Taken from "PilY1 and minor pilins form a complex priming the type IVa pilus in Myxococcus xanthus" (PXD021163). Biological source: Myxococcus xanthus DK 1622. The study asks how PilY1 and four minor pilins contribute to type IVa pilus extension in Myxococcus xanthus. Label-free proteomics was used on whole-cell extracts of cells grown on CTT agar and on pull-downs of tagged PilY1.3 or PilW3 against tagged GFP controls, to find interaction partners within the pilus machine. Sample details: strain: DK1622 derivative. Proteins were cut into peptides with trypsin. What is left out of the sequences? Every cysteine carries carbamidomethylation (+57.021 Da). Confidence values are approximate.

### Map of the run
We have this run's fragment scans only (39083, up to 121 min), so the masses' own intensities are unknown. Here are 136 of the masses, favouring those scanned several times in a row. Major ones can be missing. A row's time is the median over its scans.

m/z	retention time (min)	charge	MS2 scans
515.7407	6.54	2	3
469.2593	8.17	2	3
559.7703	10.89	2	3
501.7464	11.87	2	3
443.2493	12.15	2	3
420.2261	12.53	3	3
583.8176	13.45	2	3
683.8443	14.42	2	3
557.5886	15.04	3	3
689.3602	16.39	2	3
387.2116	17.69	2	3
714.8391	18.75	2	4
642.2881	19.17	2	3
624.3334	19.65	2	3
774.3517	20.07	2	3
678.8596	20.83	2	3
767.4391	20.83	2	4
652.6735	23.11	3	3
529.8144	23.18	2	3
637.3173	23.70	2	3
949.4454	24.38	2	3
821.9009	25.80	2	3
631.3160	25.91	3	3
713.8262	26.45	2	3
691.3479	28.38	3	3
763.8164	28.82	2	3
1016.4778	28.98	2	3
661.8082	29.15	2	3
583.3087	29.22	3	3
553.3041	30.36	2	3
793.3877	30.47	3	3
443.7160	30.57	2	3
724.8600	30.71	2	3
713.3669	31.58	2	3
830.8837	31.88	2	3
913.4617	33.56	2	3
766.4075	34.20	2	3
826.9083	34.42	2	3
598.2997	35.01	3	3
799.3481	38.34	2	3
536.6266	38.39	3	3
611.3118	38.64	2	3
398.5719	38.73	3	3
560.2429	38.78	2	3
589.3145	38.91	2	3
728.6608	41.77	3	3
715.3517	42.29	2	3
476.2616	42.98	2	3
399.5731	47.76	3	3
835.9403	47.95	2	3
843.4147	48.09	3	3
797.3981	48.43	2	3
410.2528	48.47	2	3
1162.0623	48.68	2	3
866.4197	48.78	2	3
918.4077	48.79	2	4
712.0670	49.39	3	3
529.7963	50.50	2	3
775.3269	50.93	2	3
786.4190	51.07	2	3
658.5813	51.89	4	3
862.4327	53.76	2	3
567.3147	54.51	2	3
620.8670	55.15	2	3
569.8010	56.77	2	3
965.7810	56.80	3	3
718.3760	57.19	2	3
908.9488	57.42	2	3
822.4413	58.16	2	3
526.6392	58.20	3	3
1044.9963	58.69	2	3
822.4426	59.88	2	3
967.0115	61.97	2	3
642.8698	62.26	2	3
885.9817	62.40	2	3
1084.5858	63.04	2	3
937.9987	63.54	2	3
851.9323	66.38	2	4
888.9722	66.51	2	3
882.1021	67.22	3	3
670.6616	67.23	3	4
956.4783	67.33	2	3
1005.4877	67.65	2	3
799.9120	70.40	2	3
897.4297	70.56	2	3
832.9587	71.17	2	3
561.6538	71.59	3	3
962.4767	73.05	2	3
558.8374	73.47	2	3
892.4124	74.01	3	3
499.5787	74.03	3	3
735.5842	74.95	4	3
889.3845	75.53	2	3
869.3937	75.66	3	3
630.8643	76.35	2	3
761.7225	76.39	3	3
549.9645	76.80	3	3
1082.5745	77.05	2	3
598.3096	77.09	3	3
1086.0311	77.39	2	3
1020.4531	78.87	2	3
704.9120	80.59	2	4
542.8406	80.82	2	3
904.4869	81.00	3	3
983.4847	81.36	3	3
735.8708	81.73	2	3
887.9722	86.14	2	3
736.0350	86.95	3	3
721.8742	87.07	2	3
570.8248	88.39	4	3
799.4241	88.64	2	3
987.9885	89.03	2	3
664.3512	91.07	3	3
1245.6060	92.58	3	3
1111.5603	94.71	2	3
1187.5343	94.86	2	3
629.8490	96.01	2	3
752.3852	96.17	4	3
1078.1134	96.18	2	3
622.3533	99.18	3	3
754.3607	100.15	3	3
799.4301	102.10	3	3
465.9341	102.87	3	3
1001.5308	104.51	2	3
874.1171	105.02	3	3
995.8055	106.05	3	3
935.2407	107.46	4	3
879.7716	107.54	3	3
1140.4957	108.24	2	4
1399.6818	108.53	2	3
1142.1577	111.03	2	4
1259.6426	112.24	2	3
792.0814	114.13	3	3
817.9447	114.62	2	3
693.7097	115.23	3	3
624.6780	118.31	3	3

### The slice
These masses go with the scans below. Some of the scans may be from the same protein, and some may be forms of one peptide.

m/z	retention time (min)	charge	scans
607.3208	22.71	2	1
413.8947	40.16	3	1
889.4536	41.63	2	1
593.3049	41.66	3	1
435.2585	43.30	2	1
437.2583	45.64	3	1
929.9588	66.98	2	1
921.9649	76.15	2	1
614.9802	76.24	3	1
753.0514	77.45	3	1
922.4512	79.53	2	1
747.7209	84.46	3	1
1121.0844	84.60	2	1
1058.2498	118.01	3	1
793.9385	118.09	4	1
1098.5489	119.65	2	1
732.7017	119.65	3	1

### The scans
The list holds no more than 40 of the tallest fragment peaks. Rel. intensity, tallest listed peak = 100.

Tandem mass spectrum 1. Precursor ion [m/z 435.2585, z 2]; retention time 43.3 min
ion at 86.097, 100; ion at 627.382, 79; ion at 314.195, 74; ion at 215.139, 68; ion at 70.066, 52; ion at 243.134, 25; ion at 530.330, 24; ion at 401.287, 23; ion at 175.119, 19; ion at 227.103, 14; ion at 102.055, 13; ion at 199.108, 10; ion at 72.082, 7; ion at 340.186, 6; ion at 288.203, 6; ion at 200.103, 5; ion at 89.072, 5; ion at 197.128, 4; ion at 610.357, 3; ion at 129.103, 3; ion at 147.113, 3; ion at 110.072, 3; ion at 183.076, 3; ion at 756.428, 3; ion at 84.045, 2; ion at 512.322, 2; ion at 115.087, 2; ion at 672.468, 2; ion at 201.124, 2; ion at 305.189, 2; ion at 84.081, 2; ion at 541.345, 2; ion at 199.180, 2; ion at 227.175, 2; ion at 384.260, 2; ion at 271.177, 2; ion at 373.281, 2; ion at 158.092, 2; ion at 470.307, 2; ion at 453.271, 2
Fragment matches:
y1: 175.119
y2: 288.203
y3: 401.287
y4: 530.330
y5: 627.382
y5++: 314.195
y6: 756.428
b2: 243.134
b3: 340.186
y1-NH3: 158.092
y2-NH3: 271.177
y3-NH3: 384.260
y4-H2O: 512.322
y5-NH3: 610.357
y5-H2O++: 305.189
a2: 215.139
internal-EP-CO: 199.108
internal-LL-CO: 199.180
internal-EP: 227.103
internal-LL: 227.175
internal-PELL: 453.271
imm(P): 70.066
imm(E-H2O): 84.045
imm(L/I): 86.097
imm(E): 102.055
Top hit: LEPELLR [99%]
Protein: Oxidoreductase, aldo/keto reductase family (MXAN_6482, Q1CYB9)

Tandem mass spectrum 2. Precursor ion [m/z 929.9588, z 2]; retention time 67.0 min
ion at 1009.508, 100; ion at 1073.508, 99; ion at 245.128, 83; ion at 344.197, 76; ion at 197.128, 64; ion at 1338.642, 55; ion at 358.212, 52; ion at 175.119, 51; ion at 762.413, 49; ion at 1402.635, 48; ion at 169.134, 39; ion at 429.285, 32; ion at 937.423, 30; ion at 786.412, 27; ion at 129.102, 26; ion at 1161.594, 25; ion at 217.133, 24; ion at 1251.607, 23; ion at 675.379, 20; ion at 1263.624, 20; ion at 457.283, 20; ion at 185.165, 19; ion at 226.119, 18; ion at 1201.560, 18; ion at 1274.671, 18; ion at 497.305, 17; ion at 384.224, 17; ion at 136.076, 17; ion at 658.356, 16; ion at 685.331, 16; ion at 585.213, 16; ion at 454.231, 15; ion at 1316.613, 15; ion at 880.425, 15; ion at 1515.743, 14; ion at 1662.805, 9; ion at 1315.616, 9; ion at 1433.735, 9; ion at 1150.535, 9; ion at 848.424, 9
Fragment matches:
y1: 175.119
y5: 685.331
y8: 1073.508
y9: 1201.560
y10: 1315.616
y11: 1402.635
y12: 1515.743
y13: 1662.805
y14++: 880.425
b2: 197.128
b3: 344.197
b4: 457.283
b6: 658.356
b7: 786.412
y8-CH4SO: 1009.508
y10-CH4SO: 1251.607
y11-CH4SO: 1338.642
y14-CH4SO++: 848.424
a2: 169.134
a4: 429.285
internal-PF-CO: 217.133
internal-QP: 226.119
internal-PF: 245.128
internal-PFI: 358.212
imm(Y): 136.076
Top hit: VPFISNQPQYSM[Oxidation]LYR [99%]
Protein: Oxidoreductase, aldo/keto reductase family (MXAN_6482, Q1CYB9)
Another precursor seems to contribute: LVGGVAVINVGAATETEMK, 2+, precursor 930.00. Ions: b6 497.305, y9 937.423, y11 1150.535, y12 1263.624, y14 1433.735

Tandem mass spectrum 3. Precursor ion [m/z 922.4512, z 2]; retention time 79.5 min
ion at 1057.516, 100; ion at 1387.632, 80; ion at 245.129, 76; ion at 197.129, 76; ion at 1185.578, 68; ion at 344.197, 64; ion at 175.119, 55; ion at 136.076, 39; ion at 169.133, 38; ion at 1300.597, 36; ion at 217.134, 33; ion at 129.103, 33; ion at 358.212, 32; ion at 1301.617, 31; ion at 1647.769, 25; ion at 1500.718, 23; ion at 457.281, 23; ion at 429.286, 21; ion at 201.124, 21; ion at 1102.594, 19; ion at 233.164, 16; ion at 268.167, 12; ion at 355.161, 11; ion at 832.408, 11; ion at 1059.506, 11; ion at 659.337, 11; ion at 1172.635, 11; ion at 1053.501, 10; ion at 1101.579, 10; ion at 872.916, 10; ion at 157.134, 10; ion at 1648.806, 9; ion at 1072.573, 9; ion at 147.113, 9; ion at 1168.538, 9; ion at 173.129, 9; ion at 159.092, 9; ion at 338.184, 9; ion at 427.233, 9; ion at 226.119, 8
Against scan 2, the neutral mass is about 15.02 Da lighter. Recurring here: that scan's b2, b3, b4 and y1. Shifted by that mass, divided by the ion's charge: that scan's y10 to 1300.597, y11 to 1387.632, y12 to 1500.718, y13 to 1647.769, y14++ to 872.916.
Fragment matches:
y1: 175.119
y2: 338.184
y6: 832.408
y8: 1057.516
y9: 1185.578
y10: 1300.597
y11: 1387.632
y12: 1500.718
y13: 1647.769
y14++: 872.916
b2: 197.129
b3: 344.197
b4: 457.281
b6: 659.337
y9-NH3: 1168.538
a2: 169.133
a4: 429.286
internal-IS-CO: 173.129
internal-IS: 201.124
internal-PF-CO: 217.134
internal-QP: 226.119
internal-PF: 245.129
internal-PFI: 358.212
imm(Y): 136.076
Top hit: VPFISN[Deamidated]QPQYSMLYR [99%]
Protein: Oxidoreductase, aldo/keto reductase family (MXAN_6482, Q1CYB9)

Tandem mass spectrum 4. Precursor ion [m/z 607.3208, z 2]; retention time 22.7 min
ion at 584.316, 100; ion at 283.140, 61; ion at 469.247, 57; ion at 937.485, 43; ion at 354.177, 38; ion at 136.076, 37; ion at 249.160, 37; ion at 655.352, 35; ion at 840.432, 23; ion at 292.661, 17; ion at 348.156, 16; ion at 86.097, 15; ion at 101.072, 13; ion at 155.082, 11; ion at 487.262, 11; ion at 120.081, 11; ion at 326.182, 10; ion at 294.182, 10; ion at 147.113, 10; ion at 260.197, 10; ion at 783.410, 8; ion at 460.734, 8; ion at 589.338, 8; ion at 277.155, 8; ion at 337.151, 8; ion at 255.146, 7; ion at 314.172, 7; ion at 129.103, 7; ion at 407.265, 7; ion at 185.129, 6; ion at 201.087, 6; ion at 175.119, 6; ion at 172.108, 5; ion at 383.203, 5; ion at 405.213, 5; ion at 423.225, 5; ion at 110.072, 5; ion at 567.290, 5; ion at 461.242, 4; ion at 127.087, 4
Fragment matches:
y1: 175.119
y5: 487.262
y6: 584.316
y6++: 292.661
y7: 655.352
y8: 783.410
y9: 840.432
y10: 937.485
y10++: 469.247
b2: 277.155
y6-NH3: 567.290
y8-H2O++: 383.203
y10-NH3++: 460.734
a2: 249.160
internal-PG-CO: 127.087
internal-PG: 155.082
internal-PGQ: 283.140
internal-PGQA: 354.177
imm(L/I): 86.097
imm(Q): 101.072
imm(Y): 136.076
Top hit: YLPGQAPPAGSR [99%]
Protein: Oxidoreductase, aldo/keto reductase family (MXAN_6482, Q1CYB9)

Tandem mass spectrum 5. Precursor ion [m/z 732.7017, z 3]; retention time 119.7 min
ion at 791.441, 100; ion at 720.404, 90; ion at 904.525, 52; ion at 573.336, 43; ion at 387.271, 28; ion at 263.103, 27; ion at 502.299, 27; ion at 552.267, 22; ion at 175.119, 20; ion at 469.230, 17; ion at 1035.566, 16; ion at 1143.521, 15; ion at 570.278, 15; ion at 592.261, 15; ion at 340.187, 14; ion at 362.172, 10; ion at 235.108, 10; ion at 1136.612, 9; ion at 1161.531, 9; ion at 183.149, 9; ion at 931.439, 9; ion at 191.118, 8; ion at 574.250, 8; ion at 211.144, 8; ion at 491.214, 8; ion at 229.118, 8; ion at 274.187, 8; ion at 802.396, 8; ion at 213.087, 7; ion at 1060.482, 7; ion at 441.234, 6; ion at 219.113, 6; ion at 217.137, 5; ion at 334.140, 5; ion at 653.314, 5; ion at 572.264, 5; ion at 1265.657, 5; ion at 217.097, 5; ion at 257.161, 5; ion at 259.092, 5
Fragment matches:
y1: 175.119
y2: 274.187
y3: 387.271
y4: 502.299
y5: 573.336
y6: 720.404
y7: 791.441
y8: 904.525
y9: 1035.566
y10: 1136.612
y11: 1265.657
b2: 263.103
b3: 362.172
b4: 491.214
b5: 592.261
b7: 802.396
b8: 931.439
b9: 1060.482
b10: 1161.531
y2-NH3: 257.161
b5-H2O: 574.250
b10-H2O: 1143.521
a2: 235.108
internal-PL-CO: 183.149
internal-AF-CO: 191.118
internal-PL: 211.144
internal-AF: 219.113
internal-VE: 229.118
internal-EE: 259.092
internal-FAD: 334.140
internal-PLE: 340.187
internal-ETPL: 441.234
internal-PLEE: 469.230
internal-PLEET: 570.278
Top hit: FDVETPLEETMLAFADIVR [99%]
Protein: Oxidoreductase, aldo/keto reductase family (MXAN_6482, Q1CYB9)

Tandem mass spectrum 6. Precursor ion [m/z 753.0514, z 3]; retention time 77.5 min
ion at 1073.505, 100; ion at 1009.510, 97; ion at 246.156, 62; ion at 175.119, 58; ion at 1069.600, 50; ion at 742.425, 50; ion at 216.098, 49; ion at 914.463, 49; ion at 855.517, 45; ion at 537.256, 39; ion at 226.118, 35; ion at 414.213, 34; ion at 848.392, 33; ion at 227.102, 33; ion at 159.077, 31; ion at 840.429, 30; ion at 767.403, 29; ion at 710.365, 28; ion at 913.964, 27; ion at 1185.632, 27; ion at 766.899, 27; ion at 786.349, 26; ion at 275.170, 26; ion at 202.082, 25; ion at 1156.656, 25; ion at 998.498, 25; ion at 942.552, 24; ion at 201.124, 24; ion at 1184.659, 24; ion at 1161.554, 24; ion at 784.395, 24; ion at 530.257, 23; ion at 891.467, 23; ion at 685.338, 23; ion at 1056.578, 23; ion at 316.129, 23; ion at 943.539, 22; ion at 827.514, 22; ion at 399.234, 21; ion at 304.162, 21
Against scan 2, this peptide measures about 398.23 Da heavier. Recurring here: scan 2's y1, y5 and y8. Shifted by that mass: that scan's b3 to 742.425 (b6 here), b4 to 855.517 (b7 here), b6 to 1056.578 (b9 here), b7 to 1184.659 (b10 here).
Fragment matches:
y1: 175.119
y5: 685.338
y6: 848.392
y8: 1073.505
y8++: 537.256
b3: 399.234
b6: 742.425
b7: 855.517
b8: 942.552
b9: 1056.578
b10: 1184.659
y6-CH4SO: 784.395
y8-CH4SO: 1009.510
a7: 827.514
a10: 1156.656
Top hit: ELRVPFISNQPQYSM[Oxidation]LYR [99%]
Protein: Oxidoreductase, aldo/keto reductase family (MXAN_6482, Q1CYB9)

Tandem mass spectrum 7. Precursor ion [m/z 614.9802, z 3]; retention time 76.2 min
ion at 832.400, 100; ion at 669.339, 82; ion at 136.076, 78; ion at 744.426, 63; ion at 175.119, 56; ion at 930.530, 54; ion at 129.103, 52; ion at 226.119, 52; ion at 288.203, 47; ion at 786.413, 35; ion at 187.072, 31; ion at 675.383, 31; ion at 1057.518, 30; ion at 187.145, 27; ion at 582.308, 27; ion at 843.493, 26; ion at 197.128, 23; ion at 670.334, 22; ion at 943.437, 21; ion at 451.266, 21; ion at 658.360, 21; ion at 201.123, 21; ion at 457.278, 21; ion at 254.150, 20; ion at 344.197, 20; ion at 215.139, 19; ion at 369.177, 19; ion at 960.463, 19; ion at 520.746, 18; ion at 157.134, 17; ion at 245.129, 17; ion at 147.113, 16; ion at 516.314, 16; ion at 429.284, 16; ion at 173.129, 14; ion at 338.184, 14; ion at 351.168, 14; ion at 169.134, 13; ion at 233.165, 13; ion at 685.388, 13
Compared with scan 3, the neutral mass is about 0.97 Da lighter. Shared peaks include that scan's b2, b3, b4, y1, y2, y6 and y8. Shifted by that mass: that scan's b6 to 658.360.
Fragment matches:
y1: 175.119
y2: 338.184
y3: 451.266
y4: 582.308
y5: 669.339
y6: 832.400
y7: 960.463
y8: 1057.518
b2: 197.128
b3: 344.197
b4: 457.278
b6: 658.360
b7: 786.413
y7-NH3: 943.437
y8-NH3++: 520.746
a2: 169.134
a4: 429.284
internal-IS-CO: 173.129
internal-IS: 201.123
internal-QP: 226.119
internal-PF: 245.129
imm(Y): 136.076
Top hit: VPFISNQPQYSMLYR [99%]
Protein: Oxidoreductase, aldo/keto reductase family (MXAN_6482, Q1CYB9)

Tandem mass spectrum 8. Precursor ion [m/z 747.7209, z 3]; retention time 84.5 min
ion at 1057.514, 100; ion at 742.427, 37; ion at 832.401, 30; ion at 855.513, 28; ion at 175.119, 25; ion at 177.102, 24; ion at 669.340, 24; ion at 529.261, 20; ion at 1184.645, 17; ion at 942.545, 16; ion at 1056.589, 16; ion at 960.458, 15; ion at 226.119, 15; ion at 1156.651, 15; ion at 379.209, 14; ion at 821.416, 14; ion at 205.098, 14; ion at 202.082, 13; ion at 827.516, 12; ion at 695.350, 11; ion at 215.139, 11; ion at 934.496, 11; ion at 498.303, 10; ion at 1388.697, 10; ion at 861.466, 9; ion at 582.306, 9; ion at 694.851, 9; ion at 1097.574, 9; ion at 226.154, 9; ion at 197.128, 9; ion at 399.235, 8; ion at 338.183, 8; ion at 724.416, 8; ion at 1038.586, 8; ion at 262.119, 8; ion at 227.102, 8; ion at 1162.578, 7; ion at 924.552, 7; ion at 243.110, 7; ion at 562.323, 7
Against scan 6, the neutral mass is about 15.99 Da lighter. The peaks in common include scan 6's b3, b6, b7, b8, b9, b10 and y1. Shifted by that mass, divided by the ion's charge: that scan's y5 to 669.340, y6 to 832.401, y8 to 1057.514, y8++ to 529.261.
Fragment matches:
y1: 175.119
y2: 338.183
y4: 582.306
y5: 669.340
y6: 832.401
y7: 960.458
y8: 1057.514
y8++: 529.261
b3: 399.235
b4: 498.303
b6: 742.427
b7: 855.513
b8: 942.545
b9: 1056.589
b10: 1184.645
b6-H2O: 724.416
b9-H2O: 1038.586
b14-H2O++: 821.416
a2: 215.139
a7: 827.516
a10: 1156.651
internal-VP: 197.128
internal-SN: 202.082
internal-QP: 226.119
internal-NQ: 243.110
Top hit: ELRVPFISNQPQYSMLYR [99%]
Protein: Oxidoreductase, aldo/keto reductase family (MXAN_6482, Q1CYB9)

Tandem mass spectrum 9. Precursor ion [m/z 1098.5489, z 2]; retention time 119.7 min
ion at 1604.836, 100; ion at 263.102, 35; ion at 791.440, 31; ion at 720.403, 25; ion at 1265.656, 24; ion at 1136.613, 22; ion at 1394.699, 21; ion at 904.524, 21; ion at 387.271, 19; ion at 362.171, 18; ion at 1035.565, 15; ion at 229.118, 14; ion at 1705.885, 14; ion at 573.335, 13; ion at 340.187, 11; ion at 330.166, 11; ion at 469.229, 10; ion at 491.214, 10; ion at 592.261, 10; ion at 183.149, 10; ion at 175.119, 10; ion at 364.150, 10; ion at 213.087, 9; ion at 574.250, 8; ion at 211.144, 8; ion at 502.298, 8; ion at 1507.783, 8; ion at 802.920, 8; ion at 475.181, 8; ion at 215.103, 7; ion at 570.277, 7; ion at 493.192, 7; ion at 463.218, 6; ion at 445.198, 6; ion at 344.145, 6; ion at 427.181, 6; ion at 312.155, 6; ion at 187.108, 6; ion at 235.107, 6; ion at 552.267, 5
The same neutral mass as scan 5, at another charge and at about the same time. Shared peaks include scan 5's y4, y5, y6, y7, y8, y9, y10 and y11.
Fragment matches:
y1: 175.119
y3: 387.271
y4: 502.298
y5: 573.335
y6: 720.403
y7: 791.440
y8: 904.524
y9: 1035.565
y10: 1136.613
y11: 1265.656
y12: 1394.699
y13: 1507.783
y14: 1604.836
y14++: 802.920
y15: 1705.885
b2: 263.102
b3: 362.171
b4: 491.214
b5: 592.261
b5-H2O: 574.250
a2: 235.107
a4: 463.218
internal-PL-CO: 183.149
internal-DV-CO: 187.108
internal-PL: 211.144
internal-DV: 215.103
internal-VE: 229.118
internal-VET-H2O: 312.155
internal-VET: 330.166
internal-PLE: 340.187
internal-DVE: 344.145
internal-PLEE: 469.229
internal-PLEET: 570.277
Top hit: FDVETPLEETMLAFADIVR [99%]
Protein: Oxidoreductase, aldo/keto reductase family (MXAN_6482, Q1CYB9)

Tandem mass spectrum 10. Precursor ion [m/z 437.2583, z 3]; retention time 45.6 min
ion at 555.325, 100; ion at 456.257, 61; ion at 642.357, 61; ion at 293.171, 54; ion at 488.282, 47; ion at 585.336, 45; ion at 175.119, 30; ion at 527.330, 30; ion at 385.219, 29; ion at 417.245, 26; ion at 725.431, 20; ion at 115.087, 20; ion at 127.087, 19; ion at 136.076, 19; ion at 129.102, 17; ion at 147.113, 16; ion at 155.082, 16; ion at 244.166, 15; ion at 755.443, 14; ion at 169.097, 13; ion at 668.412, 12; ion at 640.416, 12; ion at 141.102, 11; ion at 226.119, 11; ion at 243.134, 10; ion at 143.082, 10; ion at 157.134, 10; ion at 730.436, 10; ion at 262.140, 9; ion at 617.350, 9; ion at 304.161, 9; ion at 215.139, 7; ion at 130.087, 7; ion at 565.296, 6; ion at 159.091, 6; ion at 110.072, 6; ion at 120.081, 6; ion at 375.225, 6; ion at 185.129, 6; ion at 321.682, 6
Fragment matches:
y1: 175.119
y2: 304.161
y3: 417.245
y4: 488.282
y5: 585.336
y5++: 293.171
y6: 642.357
y6++: 321.682
y7: 755.443
b3: 385.219
b4: 456.257
b5: 555.325
b6: 668.412
b7: 725.431
b2-NH3++: 127.087
a5: 527.330
a6: 640.416
internal-PA-CO: 141.102
internal-GP: 155.082
internal-AI-CO: 157.134
internal-PA: 169.097
internal-AI: 185.129
internal-IE-CO: 215.139
internal-GPA: 226.119
internal-IE: 243.134
Top hit: RIDAVLGPAIER [99%]
Protein: Oxidoreductase, aldo/keto reductase family (MXAN_6482, Q1CYB9)

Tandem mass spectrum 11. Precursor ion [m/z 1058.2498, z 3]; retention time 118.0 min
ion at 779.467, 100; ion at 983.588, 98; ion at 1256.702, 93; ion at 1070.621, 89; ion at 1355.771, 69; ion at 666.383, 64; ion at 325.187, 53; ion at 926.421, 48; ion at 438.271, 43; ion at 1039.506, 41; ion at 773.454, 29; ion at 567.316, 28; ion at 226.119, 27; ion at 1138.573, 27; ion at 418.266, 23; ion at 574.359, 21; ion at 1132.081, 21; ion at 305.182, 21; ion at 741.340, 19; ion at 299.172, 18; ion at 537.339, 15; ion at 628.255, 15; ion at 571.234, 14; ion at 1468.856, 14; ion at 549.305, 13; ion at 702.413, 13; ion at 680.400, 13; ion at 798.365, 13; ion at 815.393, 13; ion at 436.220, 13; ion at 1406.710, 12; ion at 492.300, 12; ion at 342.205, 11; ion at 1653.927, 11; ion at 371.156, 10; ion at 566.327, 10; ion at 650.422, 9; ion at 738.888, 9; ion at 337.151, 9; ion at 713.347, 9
Fragment matches:
y3: 305.182
y4: 418.266
y6: 574.359
y7: 702.413
y8: 773.454
y10: 983.588
y10++: 492.300
y11: 1070.621
y12: 1256.702
y13: 1355.771
y14: 1468.856
y16: 1653.927
b3: 342.205
b5: 567.316
b6: 666.383
b7: 779.467
b14: 1406.710
b5-H2O: 549.305
internal-PQ: 226.119
internal-LGQ: 299.172
internal-PQV: 325.187
internal-PASD: 371.156
internal-PQVI: 438.271
internal-PIAQGV: 566.327
internal-PASDEA: 571.234
Top hit: VIEPQVIPASDEAGLGQIVWSPIAQGVLTGK [99%]
Protein: Oxidoreductase, aldo/keto reductase family (MXAN_6482, Q1CYB9)

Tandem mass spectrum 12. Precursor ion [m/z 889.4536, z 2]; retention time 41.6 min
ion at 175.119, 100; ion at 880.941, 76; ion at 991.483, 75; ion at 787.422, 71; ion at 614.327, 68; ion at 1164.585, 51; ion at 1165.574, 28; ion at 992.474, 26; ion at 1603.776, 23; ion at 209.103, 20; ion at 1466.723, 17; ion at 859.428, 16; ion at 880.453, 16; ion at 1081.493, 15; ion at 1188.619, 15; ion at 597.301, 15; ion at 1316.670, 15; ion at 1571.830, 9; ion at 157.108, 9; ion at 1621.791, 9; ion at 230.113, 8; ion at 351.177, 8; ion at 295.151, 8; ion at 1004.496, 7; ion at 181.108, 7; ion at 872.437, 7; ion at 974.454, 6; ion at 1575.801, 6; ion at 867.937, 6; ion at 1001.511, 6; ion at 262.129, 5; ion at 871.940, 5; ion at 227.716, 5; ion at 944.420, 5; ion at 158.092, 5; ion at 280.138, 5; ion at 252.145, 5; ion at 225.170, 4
Fragment matches:
y1: 175.119
y6: 787.422
y8: 1001.511
y9: 1164.585
y13: 1621.791
b5: 614.327
b8: 991.483
b12: 1466.723
b13: 1603.776
y1-H2O: 157.108
y1-NH3: 158.092
y2-NH3: 295.151
b5-NH3: 597.301
b7-NH3: 859.428
b8-NH3: 974.454
parent-H2O++: 880.453
parent-NH3++: 880.941
internal-AH-CO: 181.108
internal-AH: 209.103
internal-QT: 230.113
Top hit: RLQTDYVDLYQAHR [90%]
Protein: Oxidoreductase, aldo/keto reductase family (MXAN_6482, Q1CYB9)

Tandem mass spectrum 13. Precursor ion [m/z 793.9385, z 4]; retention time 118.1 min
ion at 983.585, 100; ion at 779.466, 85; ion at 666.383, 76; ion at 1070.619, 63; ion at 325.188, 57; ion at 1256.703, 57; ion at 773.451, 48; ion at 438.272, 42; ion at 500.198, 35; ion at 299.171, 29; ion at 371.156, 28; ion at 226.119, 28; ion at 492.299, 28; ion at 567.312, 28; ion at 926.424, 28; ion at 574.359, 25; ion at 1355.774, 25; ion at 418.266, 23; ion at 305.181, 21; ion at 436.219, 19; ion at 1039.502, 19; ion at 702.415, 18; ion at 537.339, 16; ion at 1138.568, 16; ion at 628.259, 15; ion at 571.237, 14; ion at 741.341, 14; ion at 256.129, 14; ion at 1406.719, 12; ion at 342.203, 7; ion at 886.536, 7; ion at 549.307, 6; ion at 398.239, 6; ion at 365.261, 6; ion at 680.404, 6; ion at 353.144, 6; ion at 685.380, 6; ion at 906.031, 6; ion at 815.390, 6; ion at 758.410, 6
Same neutral mass as scan 11, at another charge and at about the same time. The peaks in common include that scan's y6, y7, y8, y10, y10++, y11, y12 and y13.
Fragment matches:
y3: 305.181
y4: 418.266
y6: 574.359
y7: 702.415
y8: 773.451
y9: 886.536
y10: 983.585
y10++: 492.299
y11: 1070.619
y12: 1256.703
y13: 1355.774
b3: 342.203
b5: 567.312
b6: 666.383
b7: 779.466
b14: 1406.719
y7-NH3: 685.380
b5-H2O: 549.307
internal-PQ: 226.119
internal-PAS: 256.129
internal-LGQ: 299.171
internal-PQV: 325.188
internal-PASD: 371.156
internal-GQIV: 398.239
internal-PQVI: 438.272
internal-PASDE: 500.198
internal-PASDEA: 571.237
Top hit: VIEPQVIPASDEAGLGQIVWSPIAQGVLTGK [99%]
Protein: Oxidoreductase, aldo/keto reductase family (MXAN_6482, Q1CYB9)

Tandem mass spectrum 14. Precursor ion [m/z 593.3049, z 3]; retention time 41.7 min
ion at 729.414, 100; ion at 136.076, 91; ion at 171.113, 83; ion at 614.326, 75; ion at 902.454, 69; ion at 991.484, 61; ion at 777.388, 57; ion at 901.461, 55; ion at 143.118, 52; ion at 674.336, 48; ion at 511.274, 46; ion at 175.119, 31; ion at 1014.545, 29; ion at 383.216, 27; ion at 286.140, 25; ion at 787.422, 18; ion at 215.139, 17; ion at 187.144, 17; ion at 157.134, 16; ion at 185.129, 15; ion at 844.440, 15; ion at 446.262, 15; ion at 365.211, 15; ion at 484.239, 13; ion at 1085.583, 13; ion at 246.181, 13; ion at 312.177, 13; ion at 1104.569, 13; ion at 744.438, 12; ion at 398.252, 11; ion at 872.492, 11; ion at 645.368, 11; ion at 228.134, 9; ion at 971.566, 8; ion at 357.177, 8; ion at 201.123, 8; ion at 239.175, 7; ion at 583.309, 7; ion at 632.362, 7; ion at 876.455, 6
The same neutral mass as scan 12, at another charge and at about the same time. Shared peaks include scan 12's b5, b8, y1 and y6.
Fragment matches:
y1: 175.119
y2: 312.177
y3: 383.216
y4: 511.274
y5: 674.336
y6: 787.422
y7: 902.454
b3: 398.252
b5: 614.326
b6: 777.388
b7: 876.455
b8: 991.484
b9: 1104.569
imm(Y): 136.076
Top hit: RLQTDYVDLYQAHR [99%]
Protein: Oxidoreductase, aldo/keto reductase family (MXAN_6482, Q1CYB9)
Another precursor seems to contribute: VALGDPSVAEVK, 2+, precursor 592.83. Ions: b2 171.113, y2 246.181, y4 446.262, y6 632.362, y7 729.414, y8 844.440, y9 901.461, y10 1014.545, y11 1085.583

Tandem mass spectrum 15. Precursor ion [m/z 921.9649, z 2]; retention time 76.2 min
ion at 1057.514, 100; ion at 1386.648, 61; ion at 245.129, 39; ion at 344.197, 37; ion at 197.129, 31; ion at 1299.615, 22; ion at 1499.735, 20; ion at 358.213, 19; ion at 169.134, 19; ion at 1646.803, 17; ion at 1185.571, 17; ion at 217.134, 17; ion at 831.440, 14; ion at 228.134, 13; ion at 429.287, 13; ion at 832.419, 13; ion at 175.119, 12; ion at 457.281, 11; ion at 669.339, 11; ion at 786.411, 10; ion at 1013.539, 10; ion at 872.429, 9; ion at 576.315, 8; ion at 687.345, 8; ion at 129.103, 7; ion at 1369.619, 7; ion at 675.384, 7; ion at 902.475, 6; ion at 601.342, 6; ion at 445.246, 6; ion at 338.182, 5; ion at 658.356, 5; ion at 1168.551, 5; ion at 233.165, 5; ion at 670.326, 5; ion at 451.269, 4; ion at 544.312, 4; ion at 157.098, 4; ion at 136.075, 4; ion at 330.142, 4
Same neutral mass as scan 7, at another charge and at about the same time. The peaks in common include scan 7's b4, b6, b7, y1, y2, y3, y5 and y8.
Fragment matches:
y1: 175.119
y2: 338.182
y3: 451.269
y5: 669.339
y8: 1057.514
y9: 1185.571
y10: 1299.615
y11: 1386.648
y12: 1499.735
y13: 1646.803
y14++: 872.429
b2: 197.129
b3: 344.197
b4: 457.281
b5: 544.312
b6: 658.356
b7: 786.411
y9-NH3: 1168.551
y11-NH3: 1369.619
a2: 169.134
a4: 429.287
internal-PF-CO: 217.134
internal-PF: 245.129
internal-SNQ: 330.142
internal-PFI: 358.213
internal-PFIS: 445.246
internal-PFISNQ: 687.345
imm(Y): 136.075
Top hit: VPFISNQPQYSMLYR [99%]
Protein: Oxidoreductase, aldo/keto reductase family (MXAN_6482, Q1CYB9)

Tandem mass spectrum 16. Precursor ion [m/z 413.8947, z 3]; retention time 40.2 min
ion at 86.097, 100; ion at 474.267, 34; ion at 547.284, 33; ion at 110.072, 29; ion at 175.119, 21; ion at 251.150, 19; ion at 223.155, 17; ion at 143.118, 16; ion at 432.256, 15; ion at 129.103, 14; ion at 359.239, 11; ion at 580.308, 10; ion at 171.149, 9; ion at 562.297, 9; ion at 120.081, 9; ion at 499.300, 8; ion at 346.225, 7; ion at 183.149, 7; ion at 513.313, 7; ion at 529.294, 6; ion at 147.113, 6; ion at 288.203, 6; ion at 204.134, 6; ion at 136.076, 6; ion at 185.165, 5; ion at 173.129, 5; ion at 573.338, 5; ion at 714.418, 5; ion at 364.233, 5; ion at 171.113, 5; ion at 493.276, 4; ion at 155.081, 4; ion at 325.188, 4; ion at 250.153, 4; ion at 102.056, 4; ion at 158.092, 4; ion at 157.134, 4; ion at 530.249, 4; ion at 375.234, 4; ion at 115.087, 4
Fragment matches:
y1: 175.119
y2: 288.203
y3: 375.234
y4: 432.256
y5: 547.284
b2: 251.150
b3: 364.233
b4: 493.276
b5: 580.308
y1-NH3: 158.092
b3-H2O: 346.225
b5-H2O: 562.297
a2: 223.155
imm(L/I): 86.097
imm(E): 102.056
imm(H): 110.072
Top hit: HILESIDGSLR [99%]
Protein: Oxidoreductase, aldo/keto reductase family (MXAN_6482, Q1CYB9)

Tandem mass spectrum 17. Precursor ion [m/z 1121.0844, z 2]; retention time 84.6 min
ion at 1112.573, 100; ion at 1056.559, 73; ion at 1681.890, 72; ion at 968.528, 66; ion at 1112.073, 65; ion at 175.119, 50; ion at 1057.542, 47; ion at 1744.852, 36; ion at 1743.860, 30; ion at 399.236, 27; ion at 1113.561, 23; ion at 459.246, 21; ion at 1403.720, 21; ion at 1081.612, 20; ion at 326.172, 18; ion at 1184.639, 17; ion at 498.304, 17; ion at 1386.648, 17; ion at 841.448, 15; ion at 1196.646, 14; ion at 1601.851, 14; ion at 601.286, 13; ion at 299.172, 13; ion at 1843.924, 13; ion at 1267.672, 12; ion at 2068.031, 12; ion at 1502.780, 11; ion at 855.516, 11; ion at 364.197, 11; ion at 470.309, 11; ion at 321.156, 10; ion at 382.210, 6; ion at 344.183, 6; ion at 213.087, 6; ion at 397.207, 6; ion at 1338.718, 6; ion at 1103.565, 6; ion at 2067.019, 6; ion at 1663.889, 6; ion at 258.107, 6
The same neutral mass as scan 8, at another charge and at about the same time. Recurring here: scan 8's b3, b4, b7, b10 and y1.
Fragment matches:
y1: 175.119
y11: 1386.648
y14: 1743.860
y17++: 1056.559
b3: 399.236
b4: 498.304
b7: 855.516
b10: 1184.639
b17: 2067.019
y2-NH3: 321.156
b3-NH3: 382.210
a4: 470.309
parent-H2O++: 1112.073
parent-NH3++: 1112.573
y14 M+1: 1744.852
b17 M+1: 2068.031
Top hit: ELRVPFISNQPQYSMLYR [90%]
Protein: Oxidoreductase, aldo/keto reductase family (MXAN_6482, Q1CYB9)

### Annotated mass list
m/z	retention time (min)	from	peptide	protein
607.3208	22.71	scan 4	YLPGQAPPAGSR	Oxidoreductase, aldo/keto reductase family (Q1CYB9)
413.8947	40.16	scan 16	HILESIDGSLR	Oxidoreductase, aldo/keto reductase family (Q1CYB9)
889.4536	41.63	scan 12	RLQTDYVDLYQAHR	Oxidoreductase, aldo/keto reductase family (Q1CYB9)
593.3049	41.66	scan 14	RLQTDYVDLYQAHR	Oxidoreductase, aldo/keto reductase family (Q1CYB9)
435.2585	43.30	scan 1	LEPELLR	Oxidoreductase, aldo/keto reductase family (Q1CYB9)
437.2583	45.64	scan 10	RIDAVLGPAIER	Oxidoreductase, aldo/keto reductase family (Q1CYB9)
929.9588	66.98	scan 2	VPFISNQPQYSM[Oxidation]LYR	Oxidoreductase, aldo/keto reductase family (Q1CYB9)
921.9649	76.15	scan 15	VPFISNQPQYSMLYR	Oxidoreductase, aldo/keto reductase family (Q1CYB9)
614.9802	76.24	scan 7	VPFISNQPQYSMLYR	Oxidoreductase, aldo/keto reductase family (Q1CYB9)
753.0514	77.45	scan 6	ELRVPFISNQPQYSM[Oxidation]LYR	Oxidoreductase, aldo/keto reductase family (Q1CYB9)
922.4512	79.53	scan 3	VPFISN[Deamidated]QPQYSMLYR	Oxidoreductase, aldo/keto reductase family (Q1CYB9)
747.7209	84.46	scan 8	ELRVPFISNQPQYSMLYR	Oxidoreductase, aldo/keto reductase family (Q1CYB9)
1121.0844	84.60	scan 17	ELRVPFISNQPQYSMLYR	Oxidoreductase, aldo/keto reductase family (Q1CYB9)
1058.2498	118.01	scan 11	VIEPQVIPASDEAGLGQIVWSPIAQGVLTGK	Oxidoreductase, aldo/keto reductase family (Q1CYB9)
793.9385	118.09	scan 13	VIEPQVIPASDEAGLGQIVWSPIAQGVLTGK	Oxidoreductase, aldo/keto reductase family (Q1CYB9)
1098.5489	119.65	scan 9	FDVETPLEETMLAFADIVR	Oxidoreductase, aldo/keto reductase family (Q1CYB9)
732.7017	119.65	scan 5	FDVETPLEETMLAFADIVR	Oxidoreductase, aldo/keto reductase family (Q1CYB9)

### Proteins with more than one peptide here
- Scans 1, 2, 3, 4, 5, 6, 7, 8, 9, 10, 11, 12, 13, 14, 15, 16 and 17: 9 peptides of Oxidoreductase, aldo/keto reductase family (MXAN_6482, Q1CYB9). These scans cover residues 98-141, 167-227 and 302-320 of its 332 residues.